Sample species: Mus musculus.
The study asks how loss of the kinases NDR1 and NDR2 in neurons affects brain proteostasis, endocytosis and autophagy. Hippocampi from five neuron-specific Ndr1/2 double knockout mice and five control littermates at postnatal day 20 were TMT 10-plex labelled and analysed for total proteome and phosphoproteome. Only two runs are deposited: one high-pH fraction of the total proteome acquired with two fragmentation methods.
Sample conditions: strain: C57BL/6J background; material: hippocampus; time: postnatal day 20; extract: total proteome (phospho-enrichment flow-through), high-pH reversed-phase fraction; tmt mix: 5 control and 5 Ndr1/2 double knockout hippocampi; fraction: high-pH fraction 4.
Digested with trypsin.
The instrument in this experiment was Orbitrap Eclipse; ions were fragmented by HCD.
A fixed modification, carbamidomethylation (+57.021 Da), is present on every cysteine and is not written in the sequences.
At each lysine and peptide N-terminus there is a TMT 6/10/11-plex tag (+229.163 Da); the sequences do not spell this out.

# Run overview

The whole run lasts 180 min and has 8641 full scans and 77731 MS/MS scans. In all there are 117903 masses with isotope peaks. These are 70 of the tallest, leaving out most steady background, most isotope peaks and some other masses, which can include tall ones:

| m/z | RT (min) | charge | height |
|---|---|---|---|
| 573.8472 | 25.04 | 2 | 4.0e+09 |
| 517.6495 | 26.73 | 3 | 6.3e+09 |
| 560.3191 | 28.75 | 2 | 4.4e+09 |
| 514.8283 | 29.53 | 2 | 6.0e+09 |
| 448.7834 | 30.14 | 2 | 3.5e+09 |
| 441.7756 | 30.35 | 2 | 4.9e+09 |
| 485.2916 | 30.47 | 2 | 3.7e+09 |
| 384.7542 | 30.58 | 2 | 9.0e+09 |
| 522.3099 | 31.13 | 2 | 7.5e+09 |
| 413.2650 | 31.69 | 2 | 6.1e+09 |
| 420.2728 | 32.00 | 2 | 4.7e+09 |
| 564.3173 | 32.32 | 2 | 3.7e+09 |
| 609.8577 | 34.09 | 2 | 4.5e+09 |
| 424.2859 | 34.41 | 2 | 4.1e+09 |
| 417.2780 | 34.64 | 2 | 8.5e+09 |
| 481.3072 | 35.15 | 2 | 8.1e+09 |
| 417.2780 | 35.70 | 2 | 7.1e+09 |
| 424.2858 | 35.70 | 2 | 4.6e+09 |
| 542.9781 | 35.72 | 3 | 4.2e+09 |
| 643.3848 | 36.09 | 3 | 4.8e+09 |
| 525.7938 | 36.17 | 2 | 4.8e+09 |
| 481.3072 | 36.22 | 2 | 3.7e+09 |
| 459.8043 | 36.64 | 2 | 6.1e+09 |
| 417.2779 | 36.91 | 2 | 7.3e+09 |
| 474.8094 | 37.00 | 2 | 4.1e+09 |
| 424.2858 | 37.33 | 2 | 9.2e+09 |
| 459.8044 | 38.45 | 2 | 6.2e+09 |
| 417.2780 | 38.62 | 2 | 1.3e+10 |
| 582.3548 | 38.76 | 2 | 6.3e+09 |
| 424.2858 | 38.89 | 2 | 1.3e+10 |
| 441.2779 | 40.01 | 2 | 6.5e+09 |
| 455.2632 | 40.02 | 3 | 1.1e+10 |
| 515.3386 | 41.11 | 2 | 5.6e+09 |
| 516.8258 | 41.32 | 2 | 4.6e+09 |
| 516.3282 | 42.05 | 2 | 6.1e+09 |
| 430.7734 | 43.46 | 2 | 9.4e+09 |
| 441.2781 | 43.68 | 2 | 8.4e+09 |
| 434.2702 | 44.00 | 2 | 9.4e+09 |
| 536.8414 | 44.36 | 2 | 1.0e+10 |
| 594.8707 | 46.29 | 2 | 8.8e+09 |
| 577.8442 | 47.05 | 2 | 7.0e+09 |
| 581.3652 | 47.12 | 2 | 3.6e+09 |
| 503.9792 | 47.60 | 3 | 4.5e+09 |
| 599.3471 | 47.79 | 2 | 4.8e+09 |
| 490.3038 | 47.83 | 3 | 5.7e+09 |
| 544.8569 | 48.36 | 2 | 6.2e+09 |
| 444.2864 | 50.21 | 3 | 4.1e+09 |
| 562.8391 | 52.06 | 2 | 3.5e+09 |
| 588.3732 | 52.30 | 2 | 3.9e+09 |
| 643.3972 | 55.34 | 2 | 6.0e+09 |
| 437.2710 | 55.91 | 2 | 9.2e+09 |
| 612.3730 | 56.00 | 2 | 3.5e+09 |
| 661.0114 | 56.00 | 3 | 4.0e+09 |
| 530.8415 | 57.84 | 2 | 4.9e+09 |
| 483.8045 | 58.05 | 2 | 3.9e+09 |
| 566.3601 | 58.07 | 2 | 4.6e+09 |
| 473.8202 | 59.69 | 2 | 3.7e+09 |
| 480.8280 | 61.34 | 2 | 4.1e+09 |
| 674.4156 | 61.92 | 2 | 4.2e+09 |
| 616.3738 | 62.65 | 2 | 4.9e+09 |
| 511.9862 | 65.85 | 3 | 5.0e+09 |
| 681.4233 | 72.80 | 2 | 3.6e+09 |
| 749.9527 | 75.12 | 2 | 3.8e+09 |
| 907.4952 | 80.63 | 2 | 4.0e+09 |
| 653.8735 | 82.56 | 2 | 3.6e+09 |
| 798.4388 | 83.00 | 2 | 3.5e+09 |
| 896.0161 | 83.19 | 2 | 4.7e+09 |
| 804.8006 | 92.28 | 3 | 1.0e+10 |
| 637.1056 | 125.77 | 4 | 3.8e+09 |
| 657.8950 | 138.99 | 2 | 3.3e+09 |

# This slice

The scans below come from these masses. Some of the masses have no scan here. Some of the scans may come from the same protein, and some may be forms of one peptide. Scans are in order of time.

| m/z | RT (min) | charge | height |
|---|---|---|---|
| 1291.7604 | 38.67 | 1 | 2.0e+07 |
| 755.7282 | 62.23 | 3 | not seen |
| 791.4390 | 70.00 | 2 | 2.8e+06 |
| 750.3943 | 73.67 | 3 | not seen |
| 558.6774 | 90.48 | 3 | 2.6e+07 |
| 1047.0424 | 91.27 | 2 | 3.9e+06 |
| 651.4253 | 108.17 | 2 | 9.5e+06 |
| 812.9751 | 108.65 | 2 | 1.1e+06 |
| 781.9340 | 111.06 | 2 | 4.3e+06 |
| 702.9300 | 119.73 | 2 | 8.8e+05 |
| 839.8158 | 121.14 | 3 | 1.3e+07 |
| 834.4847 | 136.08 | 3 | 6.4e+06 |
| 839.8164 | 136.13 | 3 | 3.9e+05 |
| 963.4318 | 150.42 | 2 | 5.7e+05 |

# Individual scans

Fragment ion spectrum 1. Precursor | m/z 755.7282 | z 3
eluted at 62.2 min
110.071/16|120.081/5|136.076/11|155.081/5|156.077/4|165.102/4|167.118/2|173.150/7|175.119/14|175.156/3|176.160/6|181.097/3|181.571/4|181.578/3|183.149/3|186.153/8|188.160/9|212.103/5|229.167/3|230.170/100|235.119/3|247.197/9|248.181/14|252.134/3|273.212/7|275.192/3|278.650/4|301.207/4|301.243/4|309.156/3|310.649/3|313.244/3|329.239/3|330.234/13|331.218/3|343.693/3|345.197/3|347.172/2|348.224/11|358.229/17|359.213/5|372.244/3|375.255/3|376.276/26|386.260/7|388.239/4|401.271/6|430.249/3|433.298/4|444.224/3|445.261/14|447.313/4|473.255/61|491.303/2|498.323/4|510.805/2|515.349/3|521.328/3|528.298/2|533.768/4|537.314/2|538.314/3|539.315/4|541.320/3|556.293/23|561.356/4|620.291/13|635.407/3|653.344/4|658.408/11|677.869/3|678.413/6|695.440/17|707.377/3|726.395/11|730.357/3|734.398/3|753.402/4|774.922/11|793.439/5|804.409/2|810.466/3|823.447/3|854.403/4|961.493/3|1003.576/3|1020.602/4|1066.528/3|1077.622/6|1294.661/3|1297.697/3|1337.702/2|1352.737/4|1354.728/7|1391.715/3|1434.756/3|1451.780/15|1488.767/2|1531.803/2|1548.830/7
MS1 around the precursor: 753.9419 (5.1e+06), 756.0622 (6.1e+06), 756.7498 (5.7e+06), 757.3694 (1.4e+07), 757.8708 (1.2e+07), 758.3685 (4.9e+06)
Hits:
* QDM(ox)PPPGGYGPIDYKR (very strong, 99%)
Protein: NADH dehydrogenase [ubiquinone] 1 alpha subcomplex subunit 13 (Ndufa13, Q9ERS2)
Interpreted peaks: 175.119 y1 | 695.440 y3 | 348.224 y3++ | 810.466 y4 | 1020.602 y6 | 510.805 y6++ | 1077.622 y7 | 539.315 y7++ | 1297.697 y9 | 1354.728 y10 | 677.869 y10++ | 1451.780 y11 | 726.395 y11++ | 1548.830 y12 | 774.922 y12++ | 823.447 y13++ | 358.229 b1 | 473.255 b2 | 620.291 b3 | 515.349 y2-NH3 | 678.413 y3-NH3 | 793.439 y4-NH3 | 1003.576 y6-NH3 | 1337.702 y10-NH3 | 1434.756 y11-NH3 | 1531.803 y12-NH3 | 556.293 b3-CH4SO | 653.344 b4-CH4SO | 961.493 b8-CH4SO | 1391.715 b12-CH4SO | 330.234 a1 | 445.261 a2 | 734.398 prec-CH4SO+++ | 212.103 PGG internal | 252.134 PPG internal | 309.156 PPGG internal | 136.076 Imm-Y | 230.170 intact tag

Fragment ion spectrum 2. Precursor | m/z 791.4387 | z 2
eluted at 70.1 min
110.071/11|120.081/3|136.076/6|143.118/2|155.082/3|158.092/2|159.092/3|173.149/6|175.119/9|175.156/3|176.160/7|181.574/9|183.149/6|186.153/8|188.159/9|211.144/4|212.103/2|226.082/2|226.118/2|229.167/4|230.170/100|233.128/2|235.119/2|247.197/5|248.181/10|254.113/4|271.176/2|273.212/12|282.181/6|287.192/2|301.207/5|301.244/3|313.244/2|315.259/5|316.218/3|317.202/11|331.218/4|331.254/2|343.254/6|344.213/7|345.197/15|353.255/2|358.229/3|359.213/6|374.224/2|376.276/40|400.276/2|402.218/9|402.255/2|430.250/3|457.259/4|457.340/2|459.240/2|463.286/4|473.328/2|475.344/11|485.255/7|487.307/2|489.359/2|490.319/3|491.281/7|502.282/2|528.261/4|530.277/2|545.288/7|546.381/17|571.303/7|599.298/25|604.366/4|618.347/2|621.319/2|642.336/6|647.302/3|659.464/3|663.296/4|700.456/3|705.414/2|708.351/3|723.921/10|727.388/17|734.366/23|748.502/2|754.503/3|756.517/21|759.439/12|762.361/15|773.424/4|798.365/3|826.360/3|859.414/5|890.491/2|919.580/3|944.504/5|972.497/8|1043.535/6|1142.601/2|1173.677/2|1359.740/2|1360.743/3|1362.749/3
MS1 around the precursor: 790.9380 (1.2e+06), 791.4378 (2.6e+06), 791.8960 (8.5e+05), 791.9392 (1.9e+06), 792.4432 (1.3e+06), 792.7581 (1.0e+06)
Hits:
* DGM(ox)NYPIAVK (very strong, 99%)
Protein: L-2-hydroxyglutarate dehydrogenase, mitochondrial (L2hgdh, Q91YP0)
Interpreted peaks: 376.276 y1 | 475.344 y2 | 546.381 y3 | 659.464 y4 | 756.517 y5 | 919.580 y6 | 345.197 b1 | 402.218 b2 | 663.296 b4 | 826.360 b5 | 1173.677 y9-CH4SO | 485.255 b3-CH4SO | 599.298 b4-CH4SO | 762.361 b5-CH4SO | 859.414 b6-CH4SO | 972.497 b7-CH4SO | 1043.535 b8-CH4SO | 1142.601 b9-CH4SO | 317.202 a1 | 374.224 a2 | 798.365 a5 | 759.439 prec-CH4SO++ | 282.181 PIA internal | 136.076 Imm-Y | 230.170 intact tag

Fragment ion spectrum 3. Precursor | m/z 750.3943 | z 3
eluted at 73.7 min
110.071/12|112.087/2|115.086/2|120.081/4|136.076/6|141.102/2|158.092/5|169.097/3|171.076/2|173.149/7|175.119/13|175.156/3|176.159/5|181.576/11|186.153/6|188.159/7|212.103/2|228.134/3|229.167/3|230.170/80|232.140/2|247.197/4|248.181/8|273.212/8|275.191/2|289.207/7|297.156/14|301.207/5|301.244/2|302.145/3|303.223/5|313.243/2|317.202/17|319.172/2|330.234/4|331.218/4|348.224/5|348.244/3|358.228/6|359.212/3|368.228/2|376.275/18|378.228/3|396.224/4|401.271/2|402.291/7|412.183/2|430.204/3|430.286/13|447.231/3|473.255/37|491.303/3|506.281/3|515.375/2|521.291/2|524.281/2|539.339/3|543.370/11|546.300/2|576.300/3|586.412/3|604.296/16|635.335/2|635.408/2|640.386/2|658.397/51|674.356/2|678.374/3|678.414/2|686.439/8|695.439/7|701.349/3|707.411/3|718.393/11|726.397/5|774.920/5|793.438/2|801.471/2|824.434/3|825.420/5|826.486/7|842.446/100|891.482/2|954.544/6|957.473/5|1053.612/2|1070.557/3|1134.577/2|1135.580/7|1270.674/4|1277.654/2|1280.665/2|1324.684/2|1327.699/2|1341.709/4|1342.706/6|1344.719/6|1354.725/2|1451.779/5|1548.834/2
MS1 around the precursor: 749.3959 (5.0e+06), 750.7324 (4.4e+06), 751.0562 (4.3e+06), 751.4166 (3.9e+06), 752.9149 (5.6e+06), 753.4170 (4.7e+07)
Relative to scan 1, this peptide measures about 16.00 Da lighter. Shared peaks include scan 1's y1, y3, y3++, y10, y11, y11++, y12 and y12++. Shifted by that mass: scan 1's b3 to 604.296.
Hits:
* QDMPPPGGYGPIDYKR (very strong, 99%)
Protein: NADH dehydrogenase [ubiquinone] 1 alpha subcomplex subunit 13 (Ndufa13, Q9ERS2)
Interpreted peaks: 175.119 y1 | 695.439 y3 | 348.224 y3++ | 1354.725 y10 | 1451.779 y11 | 726.397 y11++ | 1548.834 y12 | 774.920 y12++ | 358.228 b1 | 473.255 b2 | 604.296 b3 | 701.349 b4 | 158.092 y1-NH3 | 678.414 y3-NH3 | 793.438 y4-NH3 | 330.234 a1 | 576.300 a3 | 112.087 Imm-R-NH3 | 136.076 Imm-Y | 230.170 intact tag

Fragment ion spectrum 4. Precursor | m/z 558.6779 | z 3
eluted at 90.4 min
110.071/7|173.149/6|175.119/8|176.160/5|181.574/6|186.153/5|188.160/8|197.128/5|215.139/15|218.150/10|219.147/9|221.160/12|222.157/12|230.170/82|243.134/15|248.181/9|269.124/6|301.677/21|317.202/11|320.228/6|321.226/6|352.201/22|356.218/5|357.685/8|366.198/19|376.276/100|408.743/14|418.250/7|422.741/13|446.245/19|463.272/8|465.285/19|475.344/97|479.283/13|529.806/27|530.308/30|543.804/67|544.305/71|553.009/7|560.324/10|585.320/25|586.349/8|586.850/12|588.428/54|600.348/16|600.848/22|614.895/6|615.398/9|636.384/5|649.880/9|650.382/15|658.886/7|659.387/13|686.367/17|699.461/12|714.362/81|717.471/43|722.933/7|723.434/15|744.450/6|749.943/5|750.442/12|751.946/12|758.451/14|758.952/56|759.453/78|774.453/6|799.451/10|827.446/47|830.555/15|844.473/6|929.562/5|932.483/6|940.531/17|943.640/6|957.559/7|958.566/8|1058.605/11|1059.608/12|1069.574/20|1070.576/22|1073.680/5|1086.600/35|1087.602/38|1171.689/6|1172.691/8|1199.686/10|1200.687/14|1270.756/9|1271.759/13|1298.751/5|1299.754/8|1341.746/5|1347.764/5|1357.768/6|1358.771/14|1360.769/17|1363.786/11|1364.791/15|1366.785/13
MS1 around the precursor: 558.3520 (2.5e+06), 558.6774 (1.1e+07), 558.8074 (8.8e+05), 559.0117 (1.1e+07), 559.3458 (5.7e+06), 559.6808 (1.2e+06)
Hits:
* SERELLEIVK (very strong, 99%)
Protein: S-adenosylmethionine synthase isoform type-2 (Mat2a, Q3THS6)
Interpreted peaks: 376.276 y1 | 475.344 y2 | 588.428 y3 | 717.471 y4 | 830.555 y5 | 943.640 y6 | 614.895 y8++ | 317.202 b1 | 446.245 b2 | 301.677 b3++ | 366.198 b4++ | 844.473 b5 | 422.741 b5++ | 957.559 b6 | 479.283 b6++ | 1086.600 b7 | 543.804 b7++ | 1199.686 b8 | 600.348 b8++ | 1298.751 b9 | 649.880 b9++ | 699.461 y4-H2O | 585.320 b3-NH3 | 714.362 b4-NH3 | 357.685 b4-NH3++ | 827.446 b5-NH3 | 940.531 b6-NH3 | 1069.574 b7-NH3 | 418.250 a2 | 929.562 a6 | 1058.605 a7 | 1171.689 a8 | 1270.756 a9 | 215.139 EL-CO internal | 243.134 EL internal | 356.218 ELL internal | 230.170 intact tag | 544.305 b7++ iso1 | 600.848 b8++ iso1 | 958.566 b6 iso1 | 1059.608 a7 iso1 | 1070.576 b7-NH3 iso1 | 1087.602 b7 iso1 | 1172.691 a8 iso1 | 1200.687 b8 iso1 | 1271.759 a9 iso1

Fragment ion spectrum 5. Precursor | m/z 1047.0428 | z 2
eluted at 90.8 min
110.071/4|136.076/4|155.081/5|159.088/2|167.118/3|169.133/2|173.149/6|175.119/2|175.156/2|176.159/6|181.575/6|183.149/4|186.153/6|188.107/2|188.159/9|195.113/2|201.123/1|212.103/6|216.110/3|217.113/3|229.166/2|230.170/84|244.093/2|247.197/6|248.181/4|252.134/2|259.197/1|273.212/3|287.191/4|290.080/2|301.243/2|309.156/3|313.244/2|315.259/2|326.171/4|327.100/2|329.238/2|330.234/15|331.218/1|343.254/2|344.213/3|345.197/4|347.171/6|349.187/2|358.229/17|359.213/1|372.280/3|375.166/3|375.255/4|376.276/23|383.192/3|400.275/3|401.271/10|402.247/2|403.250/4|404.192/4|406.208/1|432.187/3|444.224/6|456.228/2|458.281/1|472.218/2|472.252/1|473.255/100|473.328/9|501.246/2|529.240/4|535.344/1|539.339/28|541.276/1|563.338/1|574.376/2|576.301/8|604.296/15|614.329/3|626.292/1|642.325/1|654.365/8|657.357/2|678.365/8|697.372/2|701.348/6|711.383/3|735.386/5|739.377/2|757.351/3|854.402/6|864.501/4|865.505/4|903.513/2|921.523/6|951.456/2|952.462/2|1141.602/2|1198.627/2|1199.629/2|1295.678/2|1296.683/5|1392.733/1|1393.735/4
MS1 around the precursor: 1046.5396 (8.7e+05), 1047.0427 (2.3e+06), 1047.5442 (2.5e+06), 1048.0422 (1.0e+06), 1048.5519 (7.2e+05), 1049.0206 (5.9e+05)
Against scan 3, the neutral mass is about 156.09 Da lighter. Shared peaks include scan 3's b1, b2, b3 and b4. Moved by the same mass: that scan's y3 to 539.339 (y2 here), y10 to 1198.627 (y9 here), y11 to 1295.678 (y10 here), y12 to 1392.733 (y11 here).
Hits:
* QDMPPPGGYGPIDYK (very strong, 99%)
Protein: NADH dehydrogenase [ubiquinone] 1 alpha subcomplex subunit 13 (Ndufa13, Q9ERS2)
Interpreted peaks: 376.276 y1 | 539.339 y2 | 654.365 y3 | 864.501 y5 | 921.523 y6 | 1141.602 y8 | 1198.627 y9 | 1295.678 y10 | 1392.733 y11 | 358.229 b1 | 473.255 b2 | 604.296 b3 | 701.348 b4 | 903.513 y6-H2O | 456.228 b2-NH3 | 330.234 a1 | 576.301 a3 | 155.081 PG internal | 167.118 PP-CO internal | 195.113 PP internal | 212.103 PGG internal | 252.134 PPG internal | 309.156 PPGG internal | 326.171 PID internal | 349.187 PPPG internal | 375.166 PGGY internal | 383.192 GPID internal | 406.208 PPPGG internal | 432.187 PGGYG internal | 472.218 PPGGY internal | 529.240 PPGGYG internal | 136.076 Imm-Y | 230.170 intact tag | 865.505 y5 iso1 | 1199.629 y9 iso1

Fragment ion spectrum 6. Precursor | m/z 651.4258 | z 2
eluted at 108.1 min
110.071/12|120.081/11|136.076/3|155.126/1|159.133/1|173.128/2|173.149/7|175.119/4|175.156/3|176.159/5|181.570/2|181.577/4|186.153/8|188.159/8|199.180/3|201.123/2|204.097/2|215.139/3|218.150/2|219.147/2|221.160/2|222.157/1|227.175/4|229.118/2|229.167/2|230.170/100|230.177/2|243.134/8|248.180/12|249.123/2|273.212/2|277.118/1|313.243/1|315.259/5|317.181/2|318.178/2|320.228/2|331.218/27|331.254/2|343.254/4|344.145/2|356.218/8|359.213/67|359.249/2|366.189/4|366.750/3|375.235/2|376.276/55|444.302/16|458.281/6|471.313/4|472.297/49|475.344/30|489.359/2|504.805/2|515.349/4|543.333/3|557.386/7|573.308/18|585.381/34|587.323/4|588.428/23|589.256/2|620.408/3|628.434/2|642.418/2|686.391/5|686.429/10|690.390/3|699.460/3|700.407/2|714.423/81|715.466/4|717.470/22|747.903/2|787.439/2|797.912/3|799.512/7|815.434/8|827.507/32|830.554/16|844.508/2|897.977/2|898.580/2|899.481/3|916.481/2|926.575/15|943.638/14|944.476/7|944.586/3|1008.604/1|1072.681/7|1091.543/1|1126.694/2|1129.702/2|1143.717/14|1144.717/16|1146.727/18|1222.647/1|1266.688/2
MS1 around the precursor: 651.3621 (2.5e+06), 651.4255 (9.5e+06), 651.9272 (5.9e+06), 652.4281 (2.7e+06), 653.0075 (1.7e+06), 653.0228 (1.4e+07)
Relative to scan 4, this peptide measures about 372.17 Da lighter. The peaks in common include scan 4's y1, y2, y3, y4, y5 and y6. Shifted by that mass: scan 4's b5 to 472.297 (b2 here), b6 to 585.381 (b3 here), b7 to 714.423 (b4 here), b8 to 827.507 (b5 here), b9 to 926.575 (b6 here).
Hits:
* ELLEIVK (very strong, 98%)
Protein: S-adenosylmethionine synthase isoform type-2 (Mat2a, Q3THS6)
Interpreted peaks: 376.276 y1 | 475.344 y2 | 588.428 y3 | 717.470 y4 | 830.554 y5 | 943.638 y6 | 359.213 b1 | 472.297 b2 | 585.381 b3 | 714.423 b4 | 827.507 b5 | 926.575 b6 | 359.249 y1-NH3 | 699.460 y4-H2O | 331.218 a1 | 444.302 a2 | 557.386 a3 | 686.429 a4 | 799.512 a5 | 898.580 a6 | 642.418 prec-H2O++ | 199.180 LL-CO internal | 215.139 LE-CO internal | 227.175 LL internal | 243.134 LE internal | 356.218 LLE internal | 230.170 intact tag

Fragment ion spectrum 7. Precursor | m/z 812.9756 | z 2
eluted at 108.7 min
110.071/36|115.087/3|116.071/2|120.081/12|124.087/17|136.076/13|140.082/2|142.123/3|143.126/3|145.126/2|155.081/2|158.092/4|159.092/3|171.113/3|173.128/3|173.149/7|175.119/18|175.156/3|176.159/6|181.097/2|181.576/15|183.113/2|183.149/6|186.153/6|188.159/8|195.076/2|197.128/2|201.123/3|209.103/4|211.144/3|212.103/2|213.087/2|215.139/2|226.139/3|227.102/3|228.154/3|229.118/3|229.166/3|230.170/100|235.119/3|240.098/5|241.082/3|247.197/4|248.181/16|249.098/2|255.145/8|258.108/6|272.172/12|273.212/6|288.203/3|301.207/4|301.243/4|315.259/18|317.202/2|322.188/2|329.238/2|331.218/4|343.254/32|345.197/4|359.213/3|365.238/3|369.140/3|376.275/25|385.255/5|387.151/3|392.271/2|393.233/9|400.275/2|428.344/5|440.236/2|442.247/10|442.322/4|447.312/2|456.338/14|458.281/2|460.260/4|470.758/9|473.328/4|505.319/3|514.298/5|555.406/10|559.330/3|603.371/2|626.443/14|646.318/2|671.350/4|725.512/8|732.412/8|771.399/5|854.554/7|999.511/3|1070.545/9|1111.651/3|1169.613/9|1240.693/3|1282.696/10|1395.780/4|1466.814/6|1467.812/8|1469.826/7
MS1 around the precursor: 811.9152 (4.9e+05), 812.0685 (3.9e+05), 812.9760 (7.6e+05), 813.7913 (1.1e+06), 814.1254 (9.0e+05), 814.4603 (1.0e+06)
Hits:
* LIVAVEQEEIPR (very strong, 99%)
Protein: L-2-hydroxyglutarate dehydrogenase, mitochondrial (L2hgdh, Q91YP0)
Interpreted peaks: 175.119 y1 | 272.172 y2 | 385.255 y3 | 514.298 y4 | 771.399 y6 | 999.511 y8 | 1070.545 y9 | 1169.613 y10 | 1282.696 y11 | 343.254 b1 | 456.338 b2 | 555.406 b3 | 626.443 b4 | 725.512 b5 | 854.554 b6 | 1111.651 b8 | 1240.693 b9 | 158.092 y1-NH3 | 255.145 y2-NH3 | 315.259 a1 | 428.344 a2 | 369.140 EQE-H2O internal | 387.151 EQE internal | 230.170 intact tag

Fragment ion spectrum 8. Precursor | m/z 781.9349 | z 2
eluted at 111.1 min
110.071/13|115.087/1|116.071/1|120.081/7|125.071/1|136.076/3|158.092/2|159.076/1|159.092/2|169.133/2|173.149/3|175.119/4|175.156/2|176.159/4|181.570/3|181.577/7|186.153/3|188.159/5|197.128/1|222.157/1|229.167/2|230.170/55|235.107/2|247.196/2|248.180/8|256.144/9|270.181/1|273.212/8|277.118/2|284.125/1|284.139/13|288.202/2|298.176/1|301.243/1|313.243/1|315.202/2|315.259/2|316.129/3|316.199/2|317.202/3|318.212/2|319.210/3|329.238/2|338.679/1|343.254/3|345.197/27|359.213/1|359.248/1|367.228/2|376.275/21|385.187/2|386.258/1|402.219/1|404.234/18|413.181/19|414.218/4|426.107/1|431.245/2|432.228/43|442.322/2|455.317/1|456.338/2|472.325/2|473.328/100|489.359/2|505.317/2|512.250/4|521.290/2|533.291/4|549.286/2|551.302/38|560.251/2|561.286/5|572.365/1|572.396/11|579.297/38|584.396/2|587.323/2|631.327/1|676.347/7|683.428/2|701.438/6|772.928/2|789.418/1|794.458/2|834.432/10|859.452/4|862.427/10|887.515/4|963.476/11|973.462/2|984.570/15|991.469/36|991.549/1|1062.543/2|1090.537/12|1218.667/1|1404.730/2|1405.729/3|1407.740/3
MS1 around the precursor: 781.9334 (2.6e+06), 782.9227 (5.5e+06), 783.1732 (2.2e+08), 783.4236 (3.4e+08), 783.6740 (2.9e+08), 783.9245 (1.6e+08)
Hits:
* DSFPWEVPK (very strong, 99%)
Protein: S-adenosylmethionine synthase isoform type-2 (Mat2a, Q3THS6)
Interpreted peaks: 376.275 y1 | 473.328 y2 | 572.396 y3 | 701.438 y4 | 887.515 y5 | 984.570 y6 | 1218.667 y8 | 345.197 b1 | 432.228 b2 | 579.297 b3 | 676.347 b4 | 862.427 b5 | 991.469 b6 | 1090.537 b7 | 359.248 y1-NH3 | 455.317 y2-H2O | 683.428 y4-H2O | 414.218 b2-H2O | 561.286 b3-H2O | 973.462 b6-H2O | 317.202 a1 | 404.234 a2 | 551.302 a3 | 834.432 a5 | 963.476 a6 | 1062.543 a7 | 772.928 prec-H2O++ | 169.133 VP-CO internal | 197.128 VP internal | 235.107 SF internal | 256.144 PW-CO internal | 284.139 PW internal | 316.129 WE internal | 413.181 PWE internal | 512.250 PWEV internal | 560.251 FPWE internal | 120.081 Imm-F | 159.092 Imm-W | 230.170 intact tag

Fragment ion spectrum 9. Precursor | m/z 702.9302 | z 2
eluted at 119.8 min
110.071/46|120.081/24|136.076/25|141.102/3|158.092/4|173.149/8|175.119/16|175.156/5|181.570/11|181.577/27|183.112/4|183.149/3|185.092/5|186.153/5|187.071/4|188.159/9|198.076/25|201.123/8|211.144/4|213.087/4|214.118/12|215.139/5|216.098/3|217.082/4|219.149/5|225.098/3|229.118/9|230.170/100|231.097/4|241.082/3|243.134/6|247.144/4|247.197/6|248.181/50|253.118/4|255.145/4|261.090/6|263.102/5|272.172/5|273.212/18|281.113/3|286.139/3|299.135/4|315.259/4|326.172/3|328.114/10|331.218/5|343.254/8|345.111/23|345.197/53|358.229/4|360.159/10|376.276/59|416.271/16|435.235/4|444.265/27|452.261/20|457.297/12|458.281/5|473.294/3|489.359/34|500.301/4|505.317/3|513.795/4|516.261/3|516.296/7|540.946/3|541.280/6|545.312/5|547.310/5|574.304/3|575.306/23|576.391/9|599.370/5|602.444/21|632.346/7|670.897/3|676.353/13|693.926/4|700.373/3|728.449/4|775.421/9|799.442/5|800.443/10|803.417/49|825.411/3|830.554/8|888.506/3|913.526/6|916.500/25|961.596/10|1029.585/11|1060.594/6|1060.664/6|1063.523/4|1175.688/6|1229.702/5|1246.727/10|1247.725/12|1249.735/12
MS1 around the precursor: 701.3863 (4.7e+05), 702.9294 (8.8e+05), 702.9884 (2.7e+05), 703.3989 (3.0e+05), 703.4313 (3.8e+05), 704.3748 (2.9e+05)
Hits:
* DVMEVILK (very strong, 99%)
Protein: L-2-hydroxyglutarate dehydrogenase, mitochondrial (L2hgdh, Q91YP0)
Interpreted peaks: 376.276 y1 | 489.359 y2 | 602.444 y3 | 830.554 y5 | 961.596 y6 | 1060.664 y7 | 345.197 b1 | 444.265 b2 | 575.306 b3 | 803.417 b5 | 916.500 b6 | 1029.585 b7 | 416.271 a2 | 547.310 a3 | 775.421 a5 | 888.506 a6 | 693.926 prec-H2O++ | 360.159 VME internal | 230.170 intact tag

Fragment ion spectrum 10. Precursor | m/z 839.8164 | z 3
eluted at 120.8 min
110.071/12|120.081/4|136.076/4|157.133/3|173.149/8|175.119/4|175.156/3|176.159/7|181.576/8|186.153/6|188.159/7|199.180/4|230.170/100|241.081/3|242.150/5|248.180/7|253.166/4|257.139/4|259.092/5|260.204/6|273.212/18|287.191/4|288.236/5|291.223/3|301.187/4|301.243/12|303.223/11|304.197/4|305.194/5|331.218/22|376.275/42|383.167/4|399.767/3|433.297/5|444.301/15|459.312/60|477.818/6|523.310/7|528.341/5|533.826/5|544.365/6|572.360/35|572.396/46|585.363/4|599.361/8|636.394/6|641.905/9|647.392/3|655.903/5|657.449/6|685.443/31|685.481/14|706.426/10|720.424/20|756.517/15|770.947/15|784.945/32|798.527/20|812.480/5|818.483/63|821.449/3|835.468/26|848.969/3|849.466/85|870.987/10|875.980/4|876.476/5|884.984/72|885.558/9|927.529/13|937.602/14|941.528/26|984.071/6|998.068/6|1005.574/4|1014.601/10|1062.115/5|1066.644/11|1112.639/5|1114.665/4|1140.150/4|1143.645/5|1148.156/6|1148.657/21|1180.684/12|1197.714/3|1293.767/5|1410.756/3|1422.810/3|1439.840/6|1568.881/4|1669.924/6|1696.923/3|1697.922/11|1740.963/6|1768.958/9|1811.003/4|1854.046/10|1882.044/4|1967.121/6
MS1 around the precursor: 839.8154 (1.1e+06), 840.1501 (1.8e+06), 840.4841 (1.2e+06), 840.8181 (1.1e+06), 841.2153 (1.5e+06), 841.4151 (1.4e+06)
Hits:
* TLQILRENLEEEAIIM(ox)K (very strong, 99%)
Protein: NADH dehydrogenase [ubiquinone] 1 alpha subcomplex subunit 13 (Ndufa13, Q9ERS2)
Interpreted peaks: 376.275 y1 | 523.310 y2 | 636.394 y3 | 331.218 b1 | 444.301 b2 | 572.360 b3 | 685.443 b4 | 798.527 b5 | 477.818 b6++ | 1197.714 b8 | 599.361 b8++ | 655.903 b9++ | 1439.840 b10 | 720.424 b10++ | 1568.881 b11 | 784.945 b11++ | 1697.922 b12 | 849.466 b12++ | 1768.958 b13 | 884.984 b13++ | 1882.044 b14 | 941.528 b14++ | 998.068 b15++ | 459.312 y2-CH4SO | 572.396 y3-CH4SO | 685.481 y4-CH4SO | 756.517 y5-CH4SO | 885.558 y6-CH4SO | 1014.601 y7-CH4SO | 1143.645 y8-CH4SO | 937.602 b6-NH3 | 1066.644 b7-NH3 | 533.826 b7-NH3++ | 1180.684 b8-NH3 | 1293.767 b9-NH3 | 647.392 b9-NH3++ | 1422.810 b10-NH3 | 875.980 b13-H2O++ | 876.476 b13-NH3++ | 303.223 a1 | 544.365 a3 | 657.449 a4 | 1669.924 a12 | 1740.963 a13 | 1854.046 a14 | 818.483 prec-CH4SO+++ | 241.081 EE-H2O internal | 242.150 LQ internal | 259.092 EE internal | 230.170 intact tag

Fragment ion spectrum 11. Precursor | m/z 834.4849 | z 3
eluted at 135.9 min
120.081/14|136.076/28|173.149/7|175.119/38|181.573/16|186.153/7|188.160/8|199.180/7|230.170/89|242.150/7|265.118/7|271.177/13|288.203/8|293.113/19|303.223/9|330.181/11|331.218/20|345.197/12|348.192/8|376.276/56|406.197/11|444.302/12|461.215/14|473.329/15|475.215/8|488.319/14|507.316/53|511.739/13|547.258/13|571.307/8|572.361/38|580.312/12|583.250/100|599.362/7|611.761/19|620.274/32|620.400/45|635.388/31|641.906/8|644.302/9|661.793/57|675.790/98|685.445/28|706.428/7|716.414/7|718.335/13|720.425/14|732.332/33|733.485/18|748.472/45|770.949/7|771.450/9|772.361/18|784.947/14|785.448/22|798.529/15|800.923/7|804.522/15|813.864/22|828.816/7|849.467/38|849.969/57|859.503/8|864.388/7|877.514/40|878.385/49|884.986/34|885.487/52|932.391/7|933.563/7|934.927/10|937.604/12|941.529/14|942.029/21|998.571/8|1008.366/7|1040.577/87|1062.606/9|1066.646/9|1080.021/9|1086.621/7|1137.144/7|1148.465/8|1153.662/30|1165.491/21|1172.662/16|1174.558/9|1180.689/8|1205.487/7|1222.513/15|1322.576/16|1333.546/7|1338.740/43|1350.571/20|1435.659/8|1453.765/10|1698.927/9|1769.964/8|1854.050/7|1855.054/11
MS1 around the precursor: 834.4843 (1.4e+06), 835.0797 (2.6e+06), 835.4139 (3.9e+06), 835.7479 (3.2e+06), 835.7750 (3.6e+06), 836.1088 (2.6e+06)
Relative to scan 10, the neutral mass is about 15.99 Da lighter. Recurring here: that scan's b5, b8++, b10++, b11++, b12++, b13++, b14++ and y1. Shifted by that mass: that scan's y2 to 507.316, y3 to 620.400.
Hits:
* TLQILRENLEEEAIIMK (very strong, 99%)
Protein: NADH dehydrogenase [ubiquinone] 1 alpha subcomplex subunit 13 (Ndufa13, Q9ERS2)
Interpreted peaks: 376.276 y1 | 507.316 y2 | 620.400 y3 | 733.485 y4 | 804.522 y5 | 933.563 y6 | 1062.606 y7 | 331.218 b1 | 444.302 b2 | 572.361 b3 | 685.445 b4 | 798.529 b5 | 599.362 b8++ | 720.425 b10++ | 784.947 b11++ | 849.467 b12++ | 884.986 b13++ | 941.529 b14++ | 937.604 b6-NH3 | 1066.646 b7-NH3 | 1180.689 b8-NH3 | 303.223 a1 | 828.816 prec-NH3+++ | 230.170 intact tag | 785.448 b11++ iso1 | 849.969 b12++ iso1 | 885.487 b13++ iso1 | 942.029 b14++ iso1

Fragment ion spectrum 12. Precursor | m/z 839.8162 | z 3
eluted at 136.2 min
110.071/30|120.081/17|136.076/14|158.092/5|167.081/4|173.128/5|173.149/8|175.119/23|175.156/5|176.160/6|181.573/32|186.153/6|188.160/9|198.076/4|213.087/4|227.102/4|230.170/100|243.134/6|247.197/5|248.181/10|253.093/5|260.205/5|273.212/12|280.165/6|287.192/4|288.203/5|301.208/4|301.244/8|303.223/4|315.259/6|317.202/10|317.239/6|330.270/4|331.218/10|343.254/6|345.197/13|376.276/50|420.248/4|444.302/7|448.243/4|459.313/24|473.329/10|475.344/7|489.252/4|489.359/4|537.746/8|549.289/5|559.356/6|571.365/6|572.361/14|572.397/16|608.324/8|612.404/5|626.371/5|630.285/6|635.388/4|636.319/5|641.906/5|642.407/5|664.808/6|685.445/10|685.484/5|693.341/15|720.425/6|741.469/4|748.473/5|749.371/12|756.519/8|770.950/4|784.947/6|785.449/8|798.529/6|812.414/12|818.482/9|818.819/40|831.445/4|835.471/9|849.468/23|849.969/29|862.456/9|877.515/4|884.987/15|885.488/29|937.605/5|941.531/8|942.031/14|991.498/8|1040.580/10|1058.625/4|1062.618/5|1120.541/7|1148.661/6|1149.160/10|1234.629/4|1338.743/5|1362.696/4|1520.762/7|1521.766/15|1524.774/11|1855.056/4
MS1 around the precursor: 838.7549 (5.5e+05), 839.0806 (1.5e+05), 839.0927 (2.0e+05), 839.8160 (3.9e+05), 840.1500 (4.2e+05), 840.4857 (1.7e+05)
Same precursor as scan 10, but 15 min later. Recurring here: that scan's b4, b5, b10++, b11++, b12++, b13++, b14++ and y1.
Hits:
* TLQILRENLEEEAIIM(ox)K (very strong, 99%)
Protein: NADH dehydrogenase [ubiquinone] 1 alpha subcomplex subunit 13 (Ndufa13, Q9ERS2)
Interpreted peaks: 376.276 y1 | 331.218 b1 | 444.302 b2 | 572.361 b3 | 685.445 b4 | 798.529 b5 | 720.425 b10++ | 784.947 b11++ | 849.468 b12++ | 884.987 b13++ | 941.531 b14++ | 459.313 y2-CH4SO | 572.397 y3-CH4SO | 685.484 y4-CH4SO | 756.519 y5-CH4SO | 937.605 b6-NH3 | 303.223 a1 | 818.482 prec-CH4SO+++ | 230.170 intact tag | 785.449 b11++ iso1 | 849.969 b12++ iso1 | 885.488 b13++ iso1 | 942.031 b14++ iso1

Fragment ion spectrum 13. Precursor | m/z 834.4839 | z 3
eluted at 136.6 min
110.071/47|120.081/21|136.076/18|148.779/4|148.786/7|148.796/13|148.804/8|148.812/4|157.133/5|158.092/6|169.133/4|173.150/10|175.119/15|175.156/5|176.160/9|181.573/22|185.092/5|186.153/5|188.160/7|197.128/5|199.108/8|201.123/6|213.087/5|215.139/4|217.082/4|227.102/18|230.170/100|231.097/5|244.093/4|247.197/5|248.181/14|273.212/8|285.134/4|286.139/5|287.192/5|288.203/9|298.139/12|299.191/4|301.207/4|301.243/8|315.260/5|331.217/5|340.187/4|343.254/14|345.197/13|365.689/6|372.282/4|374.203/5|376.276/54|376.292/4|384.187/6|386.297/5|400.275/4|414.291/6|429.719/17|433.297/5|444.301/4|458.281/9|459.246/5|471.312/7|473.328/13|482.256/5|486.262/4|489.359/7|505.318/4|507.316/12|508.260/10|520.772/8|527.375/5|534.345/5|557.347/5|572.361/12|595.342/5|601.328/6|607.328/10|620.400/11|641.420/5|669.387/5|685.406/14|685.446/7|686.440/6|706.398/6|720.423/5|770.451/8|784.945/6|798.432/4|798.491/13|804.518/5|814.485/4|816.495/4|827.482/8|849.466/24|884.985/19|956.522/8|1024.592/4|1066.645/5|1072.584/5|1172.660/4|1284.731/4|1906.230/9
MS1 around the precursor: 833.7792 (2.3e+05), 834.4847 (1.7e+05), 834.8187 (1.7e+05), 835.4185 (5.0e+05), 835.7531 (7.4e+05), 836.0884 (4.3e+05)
Same precursor as scan 11. The peaks in common include scan 11's b10++, b11++, b12++, b13++, y1, y2, y3 and y5.
Hits:
* TLQILRENLEEEAIIMK (very strong, 99%)
Protein: NADH dehydrogenase [ubiquinone] 1 alpha subcomplex subunit 13 (Ndufa13, Q9ERS2)
Interpreted peaks: 376.276 y1 | 507.316 y2 | 620.400 y3 | 804.518 y5 | 331.217 b1 | 444.301 b2 | 572.361 b3 | 685.446 b4 | 720.423 b10++ | 784.945 b11++ | 849.466 b12++ | 884.985 b13++ | 458.281 y6-H2O++ | 1066.645 b7-NH3 | 230.170 intact tag

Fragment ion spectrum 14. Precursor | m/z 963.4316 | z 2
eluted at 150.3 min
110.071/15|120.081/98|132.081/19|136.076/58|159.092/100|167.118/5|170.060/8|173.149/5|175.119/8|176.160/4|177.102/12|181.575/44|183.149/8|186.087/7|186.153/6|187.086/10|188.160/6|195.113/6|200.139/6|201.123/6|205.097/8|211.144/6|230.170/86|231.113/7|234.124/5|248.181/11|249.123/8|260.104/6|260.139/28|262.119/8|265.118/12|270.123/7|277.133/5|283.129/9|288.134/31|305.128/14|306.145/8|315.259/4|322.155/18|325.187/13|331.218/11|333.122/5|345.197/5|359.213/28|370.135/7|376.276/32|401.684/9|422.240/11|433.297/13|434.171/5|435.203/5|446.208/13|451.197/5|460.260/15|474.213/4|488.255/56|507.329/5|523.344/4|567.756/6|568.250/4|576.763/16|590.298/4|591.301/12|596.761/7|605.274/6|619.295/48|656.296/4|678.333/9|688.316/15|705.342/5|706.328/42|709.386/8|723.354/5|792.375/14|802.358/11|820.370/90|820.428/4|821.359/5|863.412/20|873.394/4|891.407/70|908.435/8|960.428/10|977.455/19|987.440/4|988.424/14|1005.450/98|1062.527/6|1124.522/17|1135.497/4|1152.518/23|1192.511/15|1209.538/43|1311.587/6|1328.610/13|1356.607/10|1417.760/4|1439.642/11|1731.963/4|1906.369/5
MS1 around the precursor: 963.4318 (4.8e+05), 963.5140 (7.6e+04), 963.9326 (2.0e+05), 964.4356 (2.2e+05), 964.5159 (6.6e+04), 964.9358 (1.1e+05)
Hits:
* EEMSNANFGFTWYT (very strong, 99%)
Protein: NADH dehydrogenase [ubiquinone] 1 alpha subcomplex subunit 13 (Ndufa13, Q9ERS2)
Interpreted peaks: 283.129 y2 | 359.213 b1 | 488.255 b2 | 619.295 b3 | 706.328 b4 | 820.370 b5 | 891.407 b6 | 1005.450 b7 | 1152.518 b8 | 1209.538 b9 | 1356.607 b10 | 265.118 y2-H2O | 451.197 y3-H2O | 688.316 b4-H2O | 802.358 b5-H2O | 873.394 b6-H2O | 987.440 b7-H2O | 988.424 b7-NH3 | 1135.497 b8-NH3 | 1192.511 b9-NH3 | 1439.642 b11-H2O | 331.218 a1 | 460.260 a2 | 591.301 a3 | 678.333 a4 | 792.375 a5 | 863.412 a6 | 977.455 a7 | 1124.522 a8 | 1328.610 a10 | 177.102 FG-CO internal | 186.087 NA internal | 205.097 FG internal | 231.113 FT-H2O internal | 234.124 NF-CO internal | 249.123 FT internal | 260.139 TW-CO internal | 262.119 NF internal | 270.123 TW-H2O internal | 288.134 TW internal | 306.145 GFT internal | 333.122 MSN internal | 435.203 FTW internal | 120.081 Imm-F | 136.076 Imm-Y | 159.092 Imm-W | 230.170 intact tag

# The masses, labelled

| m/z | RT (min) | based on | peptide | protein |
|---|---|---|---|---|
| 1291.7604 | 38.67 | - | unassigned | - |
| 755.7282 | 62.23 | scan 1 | QDM(ox)PPPGGYGPIDYKR | Ndufa13 |
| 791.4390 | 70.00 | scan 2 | DGM(ox)NYPIAVK | L2hgdh |
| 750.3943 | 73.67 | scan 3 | QDMPPPGGYGPIDYKR | Ndufa13 |
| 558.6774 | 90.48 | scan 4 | SERELLEIVK | Mat2a |
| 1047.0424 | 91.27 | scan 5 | QDMPPPGGYGPIDYK | Ndufa13 |
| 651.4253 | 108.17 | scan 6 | ELLEIVK | Mat2a |
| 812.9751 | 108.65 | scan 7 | LIVAVEQEEIPR | L2hgdh |
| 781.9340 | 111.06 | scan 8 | DSFPWEVPK | Mat2a |
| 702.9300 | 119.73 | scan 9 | DVMEVILK | L2hgdh |
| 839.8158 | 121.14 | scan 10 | TLQILRENLEEEAIIM(ox)K | Ndufa13 |
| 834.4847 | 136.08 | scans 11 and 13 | TLQILRENLEEEAIIMK | Ndufa13 |
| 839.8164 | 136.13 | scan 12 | TLQILRENLEEEAIIM(ox)K | Ndufa13 |
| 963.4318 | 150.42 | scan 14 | EEMSNANFGFTWYT | Ndufa13 |

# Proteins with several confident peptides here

- Scans 1, 3, 5, 10, 11, 12, 13 and 14: 4 peptides of NADH dehydrogenase [ubiquinone] 1 alpha subcomplex subunit 13 (Ndufa13, Q9ERS2). These scans cover residues 8-23, 83-99 and 131-144 of its 144 residues.
- Scans 2, 7 and 9: 3 peptides of L-2-hydroxyglutarate dehydrogenase, mitochondrial (L2hgdh, Q91YP0). These scans cover residues 138-149, 235-244 and 348-355 of its 464 residues.
- Scans 4, 6 and 8: 3 peptides of S-adenosylmethionine synthase isoform type-2 (Mat2a, Q3THS6). These scans cover residues 341-350 and 383-391 of its 395 residues.